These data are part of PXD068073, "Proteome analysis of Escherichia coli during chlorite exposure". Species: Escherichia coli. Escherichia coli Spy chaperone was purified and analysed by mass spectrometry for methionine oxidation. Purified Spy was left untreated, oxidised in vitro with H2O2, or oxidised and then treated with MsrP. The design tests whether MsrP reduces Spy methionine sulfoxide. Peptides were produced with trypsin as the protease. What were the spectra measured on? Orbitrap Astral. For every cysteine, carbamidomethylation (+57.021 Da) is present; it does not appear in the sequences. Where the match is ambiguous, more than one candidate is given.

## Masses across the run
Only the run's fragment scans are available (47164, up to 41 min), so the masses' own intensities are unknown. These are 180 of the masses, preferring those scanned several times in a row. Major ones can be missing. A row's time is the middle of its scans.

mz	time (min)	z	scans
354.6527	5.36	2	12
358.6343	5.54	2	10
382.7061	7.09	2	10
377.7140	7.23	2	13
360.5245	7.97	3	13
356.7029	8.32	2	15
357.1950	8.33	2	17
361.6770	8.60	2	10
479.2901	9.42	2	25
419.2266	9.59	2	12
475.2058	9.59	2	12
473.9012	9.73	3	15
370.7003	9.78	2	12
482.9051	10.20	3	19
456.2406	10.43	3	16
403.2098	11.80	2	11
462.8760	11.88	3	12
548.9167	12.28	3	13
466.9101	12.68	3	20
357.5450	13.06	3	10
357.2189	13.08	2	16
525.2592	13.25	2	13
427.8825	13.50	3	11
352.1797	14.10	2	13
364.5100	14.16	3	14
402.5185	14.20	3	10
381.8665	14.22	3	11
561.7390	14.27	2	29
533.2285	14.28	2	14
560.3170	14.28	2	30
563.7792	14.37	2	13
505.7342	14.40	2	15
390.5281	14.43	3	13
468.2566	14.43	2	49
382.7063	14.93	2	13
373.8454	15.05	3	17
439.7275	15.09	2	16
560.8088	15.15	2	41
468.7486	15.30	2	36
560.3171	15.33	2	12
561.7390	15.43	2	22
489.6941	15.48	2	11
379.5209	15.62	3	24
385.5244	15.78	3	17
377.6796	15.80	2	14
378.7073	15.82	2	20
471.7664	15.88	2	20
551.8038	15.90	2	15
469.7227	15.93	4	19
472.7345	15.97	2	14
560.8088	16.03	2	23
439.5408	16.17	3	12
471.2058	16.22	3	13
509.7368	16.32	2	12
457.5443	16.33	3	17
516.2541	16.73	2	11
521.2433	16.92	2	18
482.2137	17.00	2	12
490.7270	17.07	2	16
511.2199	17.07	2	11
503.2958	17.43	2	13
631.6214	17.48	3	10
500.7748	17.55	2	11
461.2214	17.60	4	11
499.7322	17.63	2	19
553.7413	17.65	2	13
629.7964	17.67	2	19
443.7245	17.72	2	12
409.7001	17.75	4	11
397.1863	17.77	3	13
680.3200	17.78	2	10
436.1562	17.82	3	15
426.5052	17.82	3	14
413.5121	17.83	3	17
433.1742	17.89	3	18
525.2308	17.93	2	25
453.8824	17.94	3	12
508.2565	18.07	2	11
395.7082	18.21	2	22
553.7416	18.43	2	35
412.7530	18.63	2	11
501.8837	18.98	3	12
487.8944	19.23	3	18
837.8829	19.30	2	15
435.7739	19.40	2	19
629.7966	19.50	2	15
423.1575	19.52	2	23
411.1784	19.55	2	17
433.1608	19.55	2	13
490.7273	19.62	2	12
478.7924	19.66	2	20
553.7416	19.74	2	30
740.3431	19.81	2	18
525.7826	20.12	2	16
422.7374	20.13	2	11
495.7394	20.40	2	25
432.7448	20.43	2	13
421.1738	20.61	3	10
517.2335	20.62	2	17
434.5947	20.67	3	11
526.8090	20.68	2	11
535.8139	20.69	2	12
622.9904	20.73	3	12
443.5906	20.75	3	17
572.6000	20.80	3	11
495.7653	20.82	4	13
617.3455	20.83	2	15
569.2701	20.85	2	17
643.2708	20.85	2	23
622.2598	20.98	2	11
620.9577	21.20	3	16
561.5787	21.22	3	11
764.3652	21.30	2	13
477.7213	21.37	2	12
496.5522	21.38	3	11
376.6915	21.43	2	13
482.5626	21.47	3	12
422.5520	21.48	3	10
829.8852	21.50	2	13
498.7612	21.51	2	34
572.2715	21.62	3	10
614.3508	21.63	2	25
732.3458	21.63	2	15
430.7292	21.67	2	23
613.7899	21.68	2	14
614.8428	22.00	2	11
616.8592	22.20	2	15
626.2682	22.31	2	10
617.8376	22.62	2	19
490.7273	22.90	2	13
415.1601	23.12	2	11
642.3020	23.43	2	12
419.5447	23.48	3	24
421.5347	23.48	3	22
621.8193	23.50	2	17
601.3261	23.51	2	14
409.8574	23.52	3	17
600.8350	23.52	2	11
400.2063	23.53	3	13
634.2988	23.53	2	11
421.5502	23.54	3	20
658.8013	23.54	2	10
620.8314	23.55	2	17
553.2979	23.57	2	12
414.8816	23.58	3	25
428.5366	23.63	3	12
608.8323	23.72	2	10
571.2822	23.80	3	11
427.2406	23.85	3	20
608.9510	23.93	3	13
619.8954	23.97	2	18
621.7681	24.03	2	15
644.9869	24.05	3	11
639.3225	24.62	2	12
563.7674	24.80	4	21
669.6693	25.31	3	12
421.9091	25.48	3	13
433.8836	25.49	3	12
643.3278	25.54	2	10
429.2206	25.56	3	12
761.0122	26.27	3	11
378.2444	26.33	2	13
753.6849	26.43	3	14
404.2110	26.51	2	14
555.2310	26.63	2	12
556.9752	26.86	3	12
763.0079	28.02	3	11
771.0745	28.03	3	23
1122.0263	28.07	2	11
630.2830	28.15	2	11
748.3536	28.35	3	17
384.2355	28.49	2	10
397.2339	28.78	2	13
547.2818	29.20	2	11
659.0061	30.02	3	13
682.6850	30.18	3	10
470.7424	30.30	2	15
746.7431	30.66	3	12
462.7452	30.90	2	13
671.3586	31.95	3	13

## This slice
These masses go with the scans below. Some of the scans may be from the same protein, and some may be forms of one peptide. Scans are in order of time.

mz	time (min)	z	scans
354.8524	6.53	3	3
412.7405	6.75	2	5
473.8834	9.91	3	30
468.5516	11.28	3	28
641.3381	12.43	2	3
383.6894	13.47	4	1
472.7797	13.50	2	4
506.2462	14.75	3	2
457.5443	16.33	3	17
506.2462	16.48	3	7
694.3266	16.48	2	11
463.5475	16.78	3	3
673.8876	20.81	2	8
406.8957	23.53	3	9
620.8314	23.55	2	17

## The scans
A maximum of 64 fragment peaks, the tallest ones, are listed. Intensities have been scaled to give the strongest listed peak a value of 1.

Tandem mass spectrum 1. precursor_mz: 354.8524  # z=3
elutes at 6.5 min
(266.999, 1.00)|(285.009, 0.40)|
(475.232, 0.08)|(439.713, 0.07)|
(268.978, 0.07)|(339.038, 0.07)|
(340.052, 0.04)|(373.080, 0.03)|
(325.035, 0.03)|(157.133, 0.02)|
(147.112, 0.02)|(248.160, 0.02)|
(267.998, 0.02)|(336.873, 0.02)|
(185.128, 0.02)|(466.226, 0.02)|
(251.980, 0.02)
Candidate sequences:
- IATEDRETK, probability 0.90
Source protein: RNA-binding protein YhbY (yhbY, P0AGK6)
Interpreted peaks:
* 147.112 = y1
* 157.133 = a2
* 185.128 = b2
* 248.160 = y2
* 439.713 = y7²⁺
* 466.226 = y8-H2O²⁺
* 475.232 = y8²⁺

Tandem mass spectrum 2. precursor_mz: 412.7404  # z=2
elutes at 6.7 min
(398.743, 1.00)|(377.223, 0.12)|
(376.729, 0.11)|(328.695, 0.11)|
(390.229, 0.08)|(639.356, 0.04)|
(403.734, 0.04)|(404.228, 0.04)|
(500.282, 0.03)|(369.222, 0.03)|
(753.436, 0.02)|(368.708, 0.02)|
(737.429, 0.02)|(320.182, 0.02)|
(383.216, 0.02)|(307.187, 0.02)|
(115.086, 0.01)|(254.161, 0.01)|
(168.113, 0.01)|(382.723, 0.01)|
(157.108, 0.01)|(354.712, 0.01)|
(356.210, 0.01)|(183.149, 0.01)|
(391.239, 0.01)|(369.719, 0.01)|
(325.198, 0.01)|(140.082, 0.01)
Candidate sequences: unknown

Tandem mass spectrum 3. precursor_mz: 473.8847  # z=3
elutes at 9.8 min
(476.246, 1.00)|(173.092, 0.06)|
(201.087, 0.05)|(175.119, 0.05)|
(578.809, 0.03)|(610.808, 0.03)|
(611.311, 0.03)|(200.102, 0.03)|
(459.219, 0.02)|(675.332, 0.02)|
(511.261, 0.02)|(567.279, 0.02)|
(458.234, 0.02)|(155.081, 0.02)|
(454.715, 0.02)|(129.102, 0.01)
Candidate sequences: not identified

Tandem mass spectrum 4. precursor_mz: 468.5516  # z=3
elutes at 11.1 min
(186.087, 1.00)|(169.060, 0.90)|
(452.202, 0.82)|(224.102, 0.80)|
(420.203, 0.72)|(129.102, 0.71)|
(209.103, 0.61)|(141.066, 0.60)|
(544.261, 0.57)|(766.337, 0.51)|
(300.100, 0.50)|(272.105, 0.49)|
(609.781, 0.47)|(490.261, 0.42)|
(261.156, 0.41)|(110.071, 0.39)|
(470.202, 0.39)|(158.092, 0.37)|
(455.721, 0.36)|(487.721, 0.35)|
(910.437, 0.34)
Candidate sequences:
- ANMLAHM(ox)ETQNK, probability 0.99
Source protein: Periplasmic chaperone Spy (spy, P77754)
Interpreted peaks:
* 110.071 = imm H
* 129.102 = y1-H2O
* 158.092 = a2
* 169.060 = b2-NH3
* 186.087 = b2
* 209.103 = int AH
* 261.156 = y2
* 300.100 = b3-NH3
* 420.203 = y7-CH4SO²⁺
* 452.202 = y7²⁺
* 455.721 = y8-CH4SO²⁺
* 487.721 = y8²⁺
* 490.261 = y4
* 544.261 = y9²⁺
* 609.781 = y10²⁺
* 766.337 = y6
* 910.437 = y8-CH4SO

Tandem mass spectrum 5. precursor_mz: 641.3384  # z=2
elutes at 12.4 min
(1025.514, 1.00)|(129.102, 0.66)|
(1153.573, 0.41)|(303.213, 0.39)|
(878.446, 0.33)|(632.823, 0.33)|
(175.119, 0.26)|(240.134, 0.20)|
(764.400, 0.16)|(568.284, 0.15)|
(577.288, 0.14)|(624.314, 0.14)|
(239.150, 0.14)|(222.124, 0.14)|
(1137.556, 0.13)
Candidate sequences:
- KQFNANFEKR, probability 0.99
Source protein: Periplasmic chaperone Spy (spy, P77754)
Interpreted peaks:
* 175.119 = y1
* 239.150 = b2-H2O
* 240.134 = b2-NH3
* 303.213 = y2
* 568.284 = y9-H2O²⁺
* 577.288 = y9²⁺
* 632.823 = precursor-NH3²⁺
* 764.400 = y6
* 878.446 = y7
* 1025.514 = y8
* 1153.573 = y9

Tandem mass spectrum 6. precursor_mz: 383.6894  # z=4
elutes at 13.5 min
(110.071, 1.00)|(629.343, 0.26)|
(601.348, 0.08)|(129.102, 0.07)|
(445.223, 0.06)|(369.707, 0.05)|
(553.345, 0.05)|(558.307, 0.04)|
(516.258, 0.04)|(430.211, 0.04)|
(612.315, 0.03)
Candidate sequences:
- KANMLAHM(ox)ETQNK, probability 0.90
Source protein: Periplasmic chaperone Spy (spy, P77754)
Interpreted peaks:
* 110.071 = imm H
* 129.102 = y1-H2O
* 430.211 = int ANML
* 445.223 = b4
* 558.307 = b5
* 601.348 = a6
* 612.315 = b6-NH3
* 629.343 = b6

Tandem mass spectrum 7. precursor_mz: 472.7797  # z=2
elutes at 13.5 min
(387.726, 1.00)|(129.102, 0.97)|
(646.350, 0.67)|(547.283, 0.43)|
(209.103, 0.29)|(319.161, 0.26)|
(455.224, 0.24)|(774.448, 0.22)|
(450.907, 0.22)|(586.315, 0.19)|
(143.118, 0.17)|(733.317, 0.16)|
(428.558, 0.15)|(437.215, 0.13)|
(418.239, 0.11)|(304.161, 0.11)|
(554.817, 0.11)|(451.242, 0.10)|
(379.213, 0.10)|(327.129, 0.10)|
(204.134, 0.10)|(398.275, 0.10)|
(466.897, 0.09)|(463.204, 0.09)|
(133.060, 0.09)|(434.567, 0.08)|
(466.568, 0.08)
Candidate sequences:
- GIKVEVSGR, probability 0.99
Source protein: Small ribosomal subunit protein uS3 (rpsC, P0A7V5)
Interpreted peaks:
* 143.118 = a2
* 379.213 = y7-NH3²⁺
* 387.726 = y7²⁺
* 398.275 = b4
* 418.239 = y4
* 547.283 = y5
* 646.350 = y6
* 774.448 = y7

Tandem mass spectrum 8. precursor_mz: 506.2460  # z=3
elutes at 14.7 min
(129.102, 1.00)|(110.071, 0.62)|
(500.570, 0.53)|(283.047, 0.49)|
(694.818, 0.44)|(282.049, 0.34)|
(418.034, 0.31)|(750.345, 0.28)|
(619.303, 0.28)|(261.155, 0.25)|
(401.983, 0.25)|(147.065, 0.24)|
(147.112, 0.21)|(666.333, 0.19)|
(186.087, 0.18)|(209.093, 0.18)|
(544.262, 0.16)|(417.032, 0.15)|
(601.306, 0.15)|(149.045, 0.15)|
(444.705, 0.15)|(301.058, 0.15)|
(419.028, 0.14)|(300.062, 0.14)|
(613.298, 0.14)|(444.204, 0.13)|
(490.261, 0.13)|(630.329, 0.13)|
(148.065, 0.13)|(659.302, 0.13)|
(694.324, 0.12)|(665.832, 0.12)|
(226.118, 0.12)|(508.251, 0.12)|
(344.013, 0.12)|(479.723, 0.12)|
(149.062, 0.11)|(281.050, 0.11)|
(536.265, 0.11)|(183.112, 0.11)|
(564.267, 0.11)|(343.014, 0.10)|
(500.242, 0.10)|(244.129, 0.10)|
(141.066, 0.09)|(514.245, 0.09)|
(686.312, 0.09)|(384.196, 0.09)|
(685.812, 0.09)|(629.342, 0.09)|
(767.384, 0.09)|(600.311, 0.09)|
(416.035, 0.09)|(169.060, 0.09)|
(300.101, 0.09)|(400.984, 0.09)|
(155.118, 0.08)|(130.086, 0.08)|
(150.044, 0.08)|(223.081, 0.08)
Candidate sequences:
- KAN(deam)MLAHMETQNK, probability 0.95
Source protein: Periplasmic chaperone Spy (spy, P77754)
Interpreted peaks:
* 110.071 = imm H
* 129.102 = y1-H2O
* 130.086 = y1-NH3
* 147.112 = y1
* 183.112 = b2-NH3
* 244.129 = y2-NH3
* 261.155 = y2
* 384.196 = b7²⁺
* 444.204 = y7²⁺
* 444.705 = y7²⁺ iso1
* 479.723 = y8²⁺
* 490.261 = y4
* 500.242 = precursor-H2O³⁺
* 500.570 = precursor-NH3³⁺
* 536.265 = y9²⁺
* 613.298 = b6-NH3
* 619.303 = y5
* 630.329 = b6
* 659.302 = y11²⁺
* 685.812 = b12²⁺
* 686.312 = b12²⁺ iso1
* 694.818 = y12²⁺
* 750.345 = y6
* 767.384 = b7

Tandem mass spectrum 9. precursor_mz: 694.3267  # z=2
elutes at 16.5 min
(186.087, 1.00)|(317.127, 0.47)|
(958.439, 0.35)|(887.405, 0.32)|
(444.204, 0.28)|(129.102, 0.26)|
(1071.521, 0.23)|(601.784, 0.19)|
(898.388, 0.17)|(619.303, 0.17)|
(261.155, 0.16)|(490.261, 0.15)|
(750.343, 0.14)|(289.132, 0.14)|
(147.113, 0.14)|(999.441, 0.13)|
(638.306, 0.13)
Relative to scan 4, the neutral mass is about 15.99 Da lighter. The peaks in common include scan 4's b2, y2 and y4. Moved by the same mass, divided by the ion's charge: scan 4's y6 to 750.343, y7²⁺ to 444.204, y10²⁺ to 601.784.
Candidate sequences:
- ANMLAHMETQNK, probability 0.99
Source protein: Periplasmic chaperone Spy (spy, P77754)
Interpreted peaks:
* 129.102 = y1-H2O
* 147.113 = y1
* 186.087 = b2
* 261.155 = y2
* 289.132 = a3
* 317.127 = b3
* 444.204 = y7²⁺
* 490.261 = y4
* 601.784 = y10²⁺
* 619.303 = y5
* 638.306 = b6
* 750.343 = y6
* 887.405 = y7
* 898.388 = b8
* 958.439 = y8
* 999.441 = b9
* 1071.521 = y9

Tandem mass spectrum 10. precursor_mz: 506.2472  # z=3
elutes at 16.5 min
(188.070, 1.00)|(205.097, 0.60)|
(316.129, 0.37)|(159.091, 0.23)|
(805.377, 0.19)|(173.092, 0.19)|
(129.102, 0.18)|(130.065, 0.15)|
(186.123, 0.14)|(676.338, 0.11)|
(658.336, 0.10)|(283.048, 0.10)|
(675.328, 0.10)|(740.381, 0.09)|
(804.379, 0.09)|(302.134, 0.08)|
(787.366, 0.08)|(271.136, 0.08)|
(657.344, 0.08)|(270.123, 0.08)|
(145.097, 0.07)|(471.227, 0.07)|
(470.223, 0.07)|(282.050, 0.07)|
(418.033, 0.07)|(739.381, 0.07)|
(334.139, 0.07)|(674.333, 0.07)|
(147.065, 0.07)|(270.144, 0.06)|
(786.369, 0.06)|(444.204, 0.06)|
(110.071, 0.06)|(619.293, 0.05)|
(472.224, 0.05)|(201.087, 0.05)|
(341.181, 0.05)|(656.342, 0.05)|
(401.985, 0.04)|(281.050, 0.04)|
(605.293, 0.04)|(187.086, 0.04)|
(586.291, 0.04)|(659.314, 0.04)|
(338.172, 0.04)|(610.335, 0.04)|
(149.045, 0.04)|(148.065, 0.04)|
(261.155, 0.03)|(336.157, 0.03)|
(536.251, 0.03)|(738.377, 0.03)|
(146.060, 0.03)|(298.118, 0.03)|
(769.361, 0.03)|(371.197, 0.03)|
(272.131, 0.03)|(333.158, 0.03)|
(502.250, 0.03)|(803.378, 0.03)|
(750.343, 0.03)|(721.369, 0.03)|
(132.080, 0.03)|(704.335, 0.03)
Candidate sequences: none found

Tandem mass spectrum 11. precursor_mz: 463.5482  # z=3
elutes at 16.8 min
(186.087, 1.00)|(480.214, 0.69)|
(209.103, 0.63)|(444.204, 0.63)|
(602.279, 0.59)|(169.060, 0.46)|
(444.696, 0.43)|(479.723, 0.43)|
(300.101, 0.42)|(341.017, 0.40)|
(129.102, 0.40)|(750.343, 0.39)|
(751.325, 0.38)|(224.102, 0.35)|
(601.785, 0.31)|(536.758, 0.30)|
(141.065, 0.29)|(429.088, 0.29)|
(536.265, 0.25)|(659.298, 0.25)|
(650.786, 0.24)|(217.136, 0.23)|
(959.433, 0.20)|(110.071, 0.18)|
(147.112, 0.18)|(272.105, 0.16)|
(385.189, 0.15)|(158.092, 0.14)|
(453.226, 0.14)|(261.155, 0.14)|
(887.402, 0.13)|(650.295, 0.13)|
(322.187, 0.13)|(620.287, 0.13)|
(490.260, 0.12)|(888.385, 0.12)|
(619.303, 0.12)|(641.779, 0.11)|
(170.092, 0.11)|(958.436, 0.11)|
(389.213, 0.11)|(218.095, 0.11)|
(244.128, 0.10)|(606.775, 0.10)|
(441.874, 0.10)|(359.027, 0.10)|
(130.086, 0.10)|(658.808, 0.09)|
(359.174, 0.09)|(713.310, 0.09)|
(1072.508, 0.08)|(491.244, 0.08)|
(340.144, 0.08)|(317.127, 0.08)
Candidate sequences:
- ANMLAHMETQ(deam)NK, probability 0.35
- something unlisted, probability 0.65
Source protein: Periplasmic chaperone Spy (spy, P77754), if the peptide is right
Interpreted peaks:
* 110.071 = imm H
* 129.102 = y1-H2O
* 130.086 = y1-NH3
* 147.112 = y1
* 158.092 = a2
* 169.060 = b2-NH3
* 186.087 = b2
* 209.103 = int AH
* 244.128 = y2-NH3
* 261.155 = y2
* 300.101 = b3-NH3
* 317.127 = b3
* 322.187 = int LAH
* 340.144 = int AHM
* 359.174 = int NML
* 444.696 = y7²⁺
* 453.226 = int MLAH
* 480.214 = y8²⁺
* 491.244 = y4
* 536.758 = y9²⁺
* 602.279 = y10²⁺
* 620.287 = y5
* 650.295 = y11-H2O²⁺
* 650.786 = y11-NH3²⁺
* 659.298 = y11²⁺
* 751.325 = y6
* 888.385 = y7
* 1072.508 = y9

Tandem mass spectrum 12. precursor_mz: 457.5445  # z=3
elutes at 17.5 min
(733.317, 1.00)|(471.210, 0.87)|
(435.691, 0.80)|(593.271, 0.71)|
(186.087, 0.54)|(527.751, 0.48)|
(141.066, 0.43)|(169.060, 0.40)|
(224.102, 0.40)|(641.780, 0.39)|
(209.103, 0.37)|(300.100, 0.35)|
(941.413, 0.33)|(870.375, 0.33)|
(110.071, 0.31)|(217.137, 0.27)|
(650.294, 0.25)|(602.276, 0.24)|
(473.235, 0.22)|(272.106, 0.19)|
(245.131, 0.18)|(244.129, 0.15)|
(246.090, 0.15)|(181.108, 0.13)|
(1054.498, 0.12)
Compared with scan 9, this peptide measures about 17.03 Da lighter. Recurring here: that scan's b2. Shifted by that mass: that scan's y2 to 244.129, y4 to 473.235, y5 to 602.276, y6 to 733.317, y7 to 870.375.
Candidate sequences:
- ANMLAHMETQN(-nh3)K, probability 0.70
- something unlisted, probability 0.30
Source protein: Periplasmic chaperone Spy (spy, P77754), if the peptide is right
Interpreted peaks:
* 110.071 = imm H
* 169.060 = b2-NH3
* 181.108 = int AH-CO
* 186.087 = b2
* 209.103 = int AH
* 217.137 = int ML-CO
* 244.129 = y2
* 245.131 = int ML
* 246.090 = int NM
* 300.100 = b3-NH3
* 435.691 = y7²⁺
* 471.210 = y8²⁺
* 473.235 = y4
* 527.751 = y9²⁺
* 593.271 = y10²⁺
* 602.276 = y5
* 641.780 = y11-NH3²⁺
* 650.294 = y11²⁺
* 733.317 = y6
* 870.375 = y7
* 941.413 = y8
* 1054.498 = y9

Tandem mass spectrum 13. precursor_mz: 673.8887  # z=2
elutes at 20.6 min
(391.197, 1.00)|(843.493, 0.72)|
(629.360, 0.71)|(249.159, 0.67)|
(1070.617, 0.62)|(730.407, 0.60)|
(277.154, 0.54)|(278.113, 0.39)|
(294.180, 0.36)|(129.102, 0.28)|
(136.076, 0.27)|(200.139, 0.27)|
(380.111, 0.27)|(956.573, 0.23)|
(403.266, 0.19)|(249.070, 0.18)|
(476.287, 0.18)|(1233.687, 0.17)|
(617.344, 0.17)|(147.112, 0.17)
Candidate sequences:
- IYNILTPEQKK, probability 0.99
Source protein: Periplasmic chaperone Spy (spy, P77754)
Interpreted peaks:
* 129.102 = y1-H2O
* 136.076 = imm Y
* 147.112 = y1
* 249.159 = a2
* 277.154 = b2
* 278.113 = int YN
* 391.197 = b3
* 403.266 = y3
* 617.344 = y10²⁺
* 629.360 = y5
* 730.407 = y6
* 843.493 = y7
* 956.573 = y8
* 1070.617 = y9
* 1233.687 = y10

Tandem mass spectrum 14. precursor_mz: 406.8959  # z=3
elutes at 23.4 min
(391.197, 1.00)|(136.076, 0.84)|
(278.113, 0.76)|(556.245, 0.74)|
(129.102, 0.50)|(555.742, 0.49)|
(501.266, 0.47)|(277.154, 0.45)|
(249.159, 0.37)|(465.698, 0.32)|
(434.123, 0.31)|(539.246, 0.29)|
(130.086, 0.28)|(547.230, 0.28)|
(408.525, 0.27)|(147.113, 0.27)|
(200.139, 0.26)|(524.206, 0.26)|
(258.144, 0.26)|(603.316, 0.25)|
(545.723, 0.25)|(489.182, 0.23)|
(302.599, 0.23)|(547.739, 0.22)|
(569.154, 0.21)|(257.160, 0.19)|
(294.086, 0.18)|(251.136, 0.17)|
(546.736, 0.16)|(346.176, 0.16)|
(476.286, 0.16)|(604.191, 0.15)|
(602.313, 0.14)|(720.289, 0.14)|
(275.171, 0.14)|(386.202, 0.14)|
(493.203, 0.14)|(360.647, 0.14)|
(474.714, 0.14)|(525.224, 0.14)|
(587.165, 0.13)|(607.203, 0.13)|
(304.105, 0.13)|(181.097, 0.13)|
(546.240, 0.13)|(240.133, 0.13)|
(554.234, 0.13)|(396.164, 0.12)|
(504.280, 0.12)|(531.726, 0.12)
Compared with scan 13, the neutral mass is about 128.10 Da lighter. Shared peaks include scan 13's b2, b3 and y1. Moved by the same mass: scan 13's y3 to 275.171 (y2 here), y5 to 501.266 (y4 here), y6 to 602.313 (y5 here).
Candidate sequences:
- IYNILTPEQK, probability 0.99
Source protein: Periplasmic chaperone Spy (spy, P77754)
Interpreted peaks:
* 129.102 = y1-H2O
* 130.086 = y1-NH3
* 136.076 = imm Y
* 147.113 = y1
* 249.159 = a2
* 251.136 = y4²⁺
* 257.160 = y2-H2O
* 258.144 = y2-NH3
* 275.171 = y2
* 277.154 = b2
* 386.202 = y3-H2O
* 391.197 = b3
* 476.286 = a4
* 501.266 = y4
* 504.280 = b4
* 602.313 = y5

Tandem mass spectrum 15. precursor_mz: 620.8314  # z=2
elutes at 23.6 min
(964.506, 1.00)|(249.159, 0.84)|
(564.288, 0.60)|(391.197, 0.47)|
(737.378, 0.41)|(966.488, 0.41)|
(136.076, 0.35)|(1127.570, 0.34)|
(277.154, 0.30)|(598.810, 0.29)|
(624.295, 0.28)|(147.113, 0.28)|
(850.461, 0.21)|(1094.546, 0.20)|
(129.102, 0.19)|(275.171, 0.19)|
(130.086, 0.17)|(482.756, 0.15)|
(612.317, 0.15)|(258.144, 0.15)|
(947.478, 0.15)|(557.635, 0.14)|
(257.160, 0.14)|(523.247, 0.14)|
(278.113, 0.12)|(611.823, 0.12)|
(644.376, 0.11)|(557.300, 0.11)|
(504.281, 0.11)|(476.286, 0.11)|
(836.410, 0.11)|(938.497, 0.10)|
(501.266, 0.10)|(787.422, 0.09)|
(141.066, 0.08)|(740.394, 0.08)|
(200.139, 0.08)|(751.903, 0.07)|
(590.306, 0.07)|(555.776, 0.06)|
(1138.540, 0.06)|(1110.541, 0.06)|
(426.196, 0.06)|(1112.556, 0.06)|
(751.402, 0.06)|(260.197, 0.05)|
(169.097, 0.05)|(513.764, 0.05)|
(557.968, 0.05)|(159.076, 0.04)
Relative to scan 14, the neutral mass is about 21.98 Da heavier. The peaks in common include scan 14's b2, b3, b4, y1 and y2. Shifted by that mass: that scan's y4 to 523.247, y5 to 624.295.
Candidate sequences:
- IYNILTPEQK and a sodium ion in place of a proton (+21.982 Da), position not fixed by the fragments, probability 0.90
Source protein: Periplasmic chaperone Spy (spy, P77754)
Interpreted peaks:
* 129.102 = y1-H2O
* 130.086 = y1-NH3
* 136.076 = imm Y
* 147.113 = y1
* 249.159 = a2
* 257.160 = y2-H2O
* 258.144 = y2-NH3
* 275.171 = y2
* 277.154 = b2
* 278.113 = int YN
* 391.197 = b3
* 426.196 = y3
* 476.286 = a4
* 482.756 = y8²⁺
* 504.281 = b4
* 523.247 = y4
* 555.776 = y9-NH3²⁺
* 564.288 = y9²⁺
* 611.823 = precursor-H2O²⁺
* 612.317 = precursor-NH3²⁺
* 624.295 = y5
* 737.378 = y6
* 850.461 = y7
* 938.497 = a8
* 947.478 = y8-NH3
* 964.506 = y8
* 966.488 = b8
* 1094.546 = b9
* 1110.541 = y9-NH3
* 1127.570 = y9

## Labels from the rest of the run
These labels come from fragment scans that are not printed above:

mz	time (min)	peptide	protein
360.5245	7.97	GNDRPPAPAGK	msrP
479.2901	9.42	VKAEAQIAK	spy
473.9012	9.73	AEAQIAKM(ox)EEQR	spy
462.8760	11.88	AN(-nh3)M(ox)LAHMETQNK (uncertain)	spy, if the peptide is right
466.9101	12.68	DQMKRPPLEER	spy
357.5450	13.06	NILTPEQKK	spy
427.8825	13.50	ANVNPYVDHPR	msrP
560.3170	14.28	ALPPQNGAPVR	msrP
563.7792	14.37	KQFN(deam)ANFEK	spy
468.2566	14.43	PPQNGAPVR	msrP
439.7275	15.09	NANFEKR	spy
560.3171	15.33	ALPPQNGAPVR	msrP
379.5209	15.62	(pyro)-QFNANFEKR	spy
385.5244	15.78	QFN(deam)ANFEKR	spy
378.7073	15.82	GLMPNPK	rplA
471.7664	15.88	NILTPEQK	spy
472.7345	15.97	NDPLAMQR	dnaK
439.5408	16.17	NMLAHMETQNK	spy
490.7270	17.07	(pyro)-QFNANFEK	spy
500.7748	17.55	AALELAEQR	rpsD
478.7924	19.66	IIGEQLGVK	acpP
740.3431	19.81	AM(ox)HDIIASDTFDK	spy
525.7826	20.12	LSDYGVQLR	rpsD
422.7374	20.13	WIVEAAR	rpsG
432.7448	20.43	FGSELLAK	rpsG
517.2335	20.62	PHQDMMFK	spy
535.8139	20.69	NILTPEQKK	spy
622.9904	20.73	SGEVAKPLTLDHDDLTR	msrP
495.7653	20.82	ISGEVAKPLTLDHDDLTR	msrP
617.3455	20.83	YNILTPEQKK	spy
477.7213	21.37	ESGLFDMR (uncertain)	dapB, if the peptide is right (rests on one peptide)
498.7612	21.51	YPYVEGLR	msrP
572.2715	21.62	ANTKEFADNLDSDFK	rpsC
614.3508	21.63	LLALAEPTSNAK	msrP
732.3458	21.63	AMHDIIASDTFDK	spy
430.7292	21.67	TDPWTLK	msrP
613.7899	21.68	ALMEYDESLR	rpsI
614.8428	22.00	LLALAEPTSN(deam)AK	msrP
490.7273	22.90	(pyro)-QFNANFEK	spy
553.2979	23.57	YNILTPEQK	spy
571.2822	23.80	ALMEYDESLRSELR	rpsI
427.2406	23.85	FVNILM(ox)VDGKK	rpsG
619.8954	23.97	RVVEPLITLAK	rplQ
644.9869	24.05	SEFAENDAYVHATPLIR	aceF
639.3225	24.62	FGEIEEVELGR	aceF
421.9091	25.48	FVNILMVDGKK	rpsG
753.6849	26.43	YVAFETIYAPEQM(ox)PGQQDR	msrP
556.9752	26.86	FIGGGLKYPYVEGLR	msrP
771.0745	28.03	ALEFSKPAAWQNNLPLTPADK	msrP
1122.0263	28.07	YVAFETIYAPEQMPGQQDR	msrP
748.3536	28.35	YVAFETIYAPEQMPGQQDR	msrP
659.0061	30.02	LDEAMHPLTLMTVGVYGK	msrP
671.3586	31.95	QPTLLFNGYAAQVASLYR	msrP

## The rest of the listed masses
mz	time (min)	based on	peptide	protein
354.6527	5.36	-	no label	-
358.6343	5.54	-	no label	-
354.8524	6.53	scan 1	IATEDRETK	yhbY
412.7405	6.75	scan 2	no label	-
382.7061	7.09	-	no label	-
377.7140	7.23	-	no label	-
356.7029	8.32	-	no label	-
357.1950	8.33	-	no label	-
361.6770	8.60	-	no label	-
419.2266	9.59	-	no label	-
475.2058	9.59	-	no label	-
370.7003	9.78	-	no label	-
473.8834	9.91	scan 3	no label	-
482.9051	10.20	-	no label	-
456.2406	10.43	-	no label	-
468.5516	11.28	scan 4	ANMLAHM(ox)ETQNK	spy
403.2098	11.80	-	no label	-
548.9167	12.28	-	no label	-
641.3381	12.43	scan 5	KQFNANFEKR	spy
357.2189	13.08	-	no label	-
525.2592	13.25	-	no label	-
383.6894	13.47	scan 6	KANMLAHM(ox)ETQNK	spy
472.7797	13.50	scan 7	GIKVEVSGR	rpsC
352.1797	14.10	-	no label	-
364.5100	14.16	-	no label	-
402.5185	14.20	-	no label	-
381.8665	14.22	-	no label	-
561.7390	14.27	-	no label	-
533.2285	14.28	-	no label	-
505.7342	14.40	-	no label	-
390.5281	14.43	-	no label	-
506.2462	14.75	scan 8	KAN(deam)MLAHMETQNK	spy
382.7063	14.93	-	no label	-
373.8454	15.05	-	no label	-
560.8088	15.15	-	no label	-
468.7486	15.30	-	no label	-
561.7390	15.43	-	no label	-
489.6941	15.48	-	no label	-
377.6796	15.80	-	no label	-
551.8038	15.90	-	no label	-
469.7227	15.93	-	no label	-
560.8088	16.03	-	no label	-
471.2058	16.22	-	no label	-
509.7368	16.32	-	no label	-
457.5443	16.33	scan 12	ANMLAHMETQN(-nh3)K (uncertain)	spy, if the peptide is right
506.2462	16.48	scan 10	no label	-
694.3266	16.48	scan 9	ANMLAHMETQNK	spy
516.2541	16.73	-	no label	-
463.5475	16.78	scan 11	ANMLAHMETQ(deam)NK (only a guess)	spy, if the peptide is right
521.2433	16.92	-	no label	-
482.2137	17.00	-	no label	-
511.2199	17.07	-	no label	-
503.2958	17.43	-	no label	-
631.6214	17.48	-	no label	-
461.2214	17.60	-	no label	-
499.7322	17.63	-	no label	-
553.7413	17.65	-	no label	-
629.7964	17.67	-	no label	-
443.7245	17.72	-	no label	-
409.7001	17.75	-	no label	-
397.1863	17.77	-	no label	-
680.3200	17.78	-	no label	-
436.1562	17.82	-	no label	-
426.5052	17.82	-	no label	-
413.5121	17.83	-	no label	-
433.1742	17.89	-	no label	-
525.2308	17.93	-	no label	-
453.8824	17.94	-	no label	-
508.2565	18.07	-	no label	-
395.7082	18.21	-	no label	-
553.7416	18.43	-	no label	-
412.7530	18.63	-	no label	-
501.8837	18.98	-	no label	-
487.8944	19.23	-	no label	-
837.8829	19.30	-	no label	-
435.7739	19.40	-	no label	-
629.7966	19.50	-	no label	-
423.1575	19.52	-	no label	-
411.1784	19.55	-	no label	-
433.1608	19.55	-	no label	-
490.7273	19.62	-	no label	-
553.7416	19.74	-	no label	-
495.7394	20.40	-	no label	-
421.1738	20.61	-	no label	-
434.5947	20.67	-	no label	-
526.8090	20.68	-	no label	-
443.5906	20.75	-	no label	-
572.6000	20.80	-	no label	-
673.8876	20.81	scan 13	IYNILTPEQKK	spy
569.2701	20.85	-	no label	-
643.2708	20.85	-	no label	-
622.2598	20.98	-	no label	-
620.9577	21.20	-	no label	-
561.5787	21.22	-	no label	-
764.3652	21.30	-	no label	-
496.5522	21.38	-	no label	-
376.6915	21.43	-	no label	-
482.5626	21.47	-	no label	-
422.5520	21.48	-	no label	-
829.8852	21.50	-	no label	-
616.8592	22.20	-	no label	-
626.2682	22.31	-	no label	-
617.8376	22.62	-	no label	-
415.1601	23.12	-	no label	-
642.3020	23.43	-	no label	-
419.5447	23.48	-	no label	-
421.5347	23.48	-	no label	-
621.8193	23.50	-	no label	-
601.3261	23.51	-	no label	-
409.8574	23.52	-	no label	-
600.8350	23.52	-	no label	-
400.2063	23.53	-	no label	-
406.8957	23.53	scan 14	IYNILTPEQK	spy
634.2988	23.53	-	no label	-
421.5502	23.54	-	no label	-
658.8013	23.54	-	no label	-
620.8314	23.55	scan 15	IYNILTPEQK + a sodium ion in place of a proton (+21.982 Da) (site open)	spy
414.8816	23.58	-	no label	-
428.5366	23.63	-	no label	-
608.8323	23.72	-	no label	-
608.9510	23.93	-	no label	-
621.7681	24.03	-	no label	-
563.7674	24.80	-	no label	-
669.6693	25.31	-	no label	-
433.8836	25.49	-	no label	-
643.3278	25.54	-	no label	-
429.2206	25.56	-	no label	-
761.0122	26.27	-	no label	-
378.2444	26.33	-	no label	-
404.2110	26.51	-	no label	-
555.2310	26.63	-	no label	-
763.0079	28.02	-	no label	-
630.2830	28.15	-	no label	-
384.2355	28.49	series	probably a PEG-type polymer or detergent, in a series with steps of C2H4O	-
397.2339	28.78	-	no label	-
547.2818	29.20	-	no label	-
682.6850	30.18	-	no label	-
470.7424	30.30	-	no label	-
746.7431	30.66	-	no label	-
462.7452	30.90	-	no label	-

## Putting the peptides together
- Scans 4, 5, 6, 8, 9, 13, 14 and 15: 5 peptides of Periplasmic chaperone Spy (spy, P77754). These scans cover residues 113-145 of its 161 residues. Scans 11 and 12 may belong here too.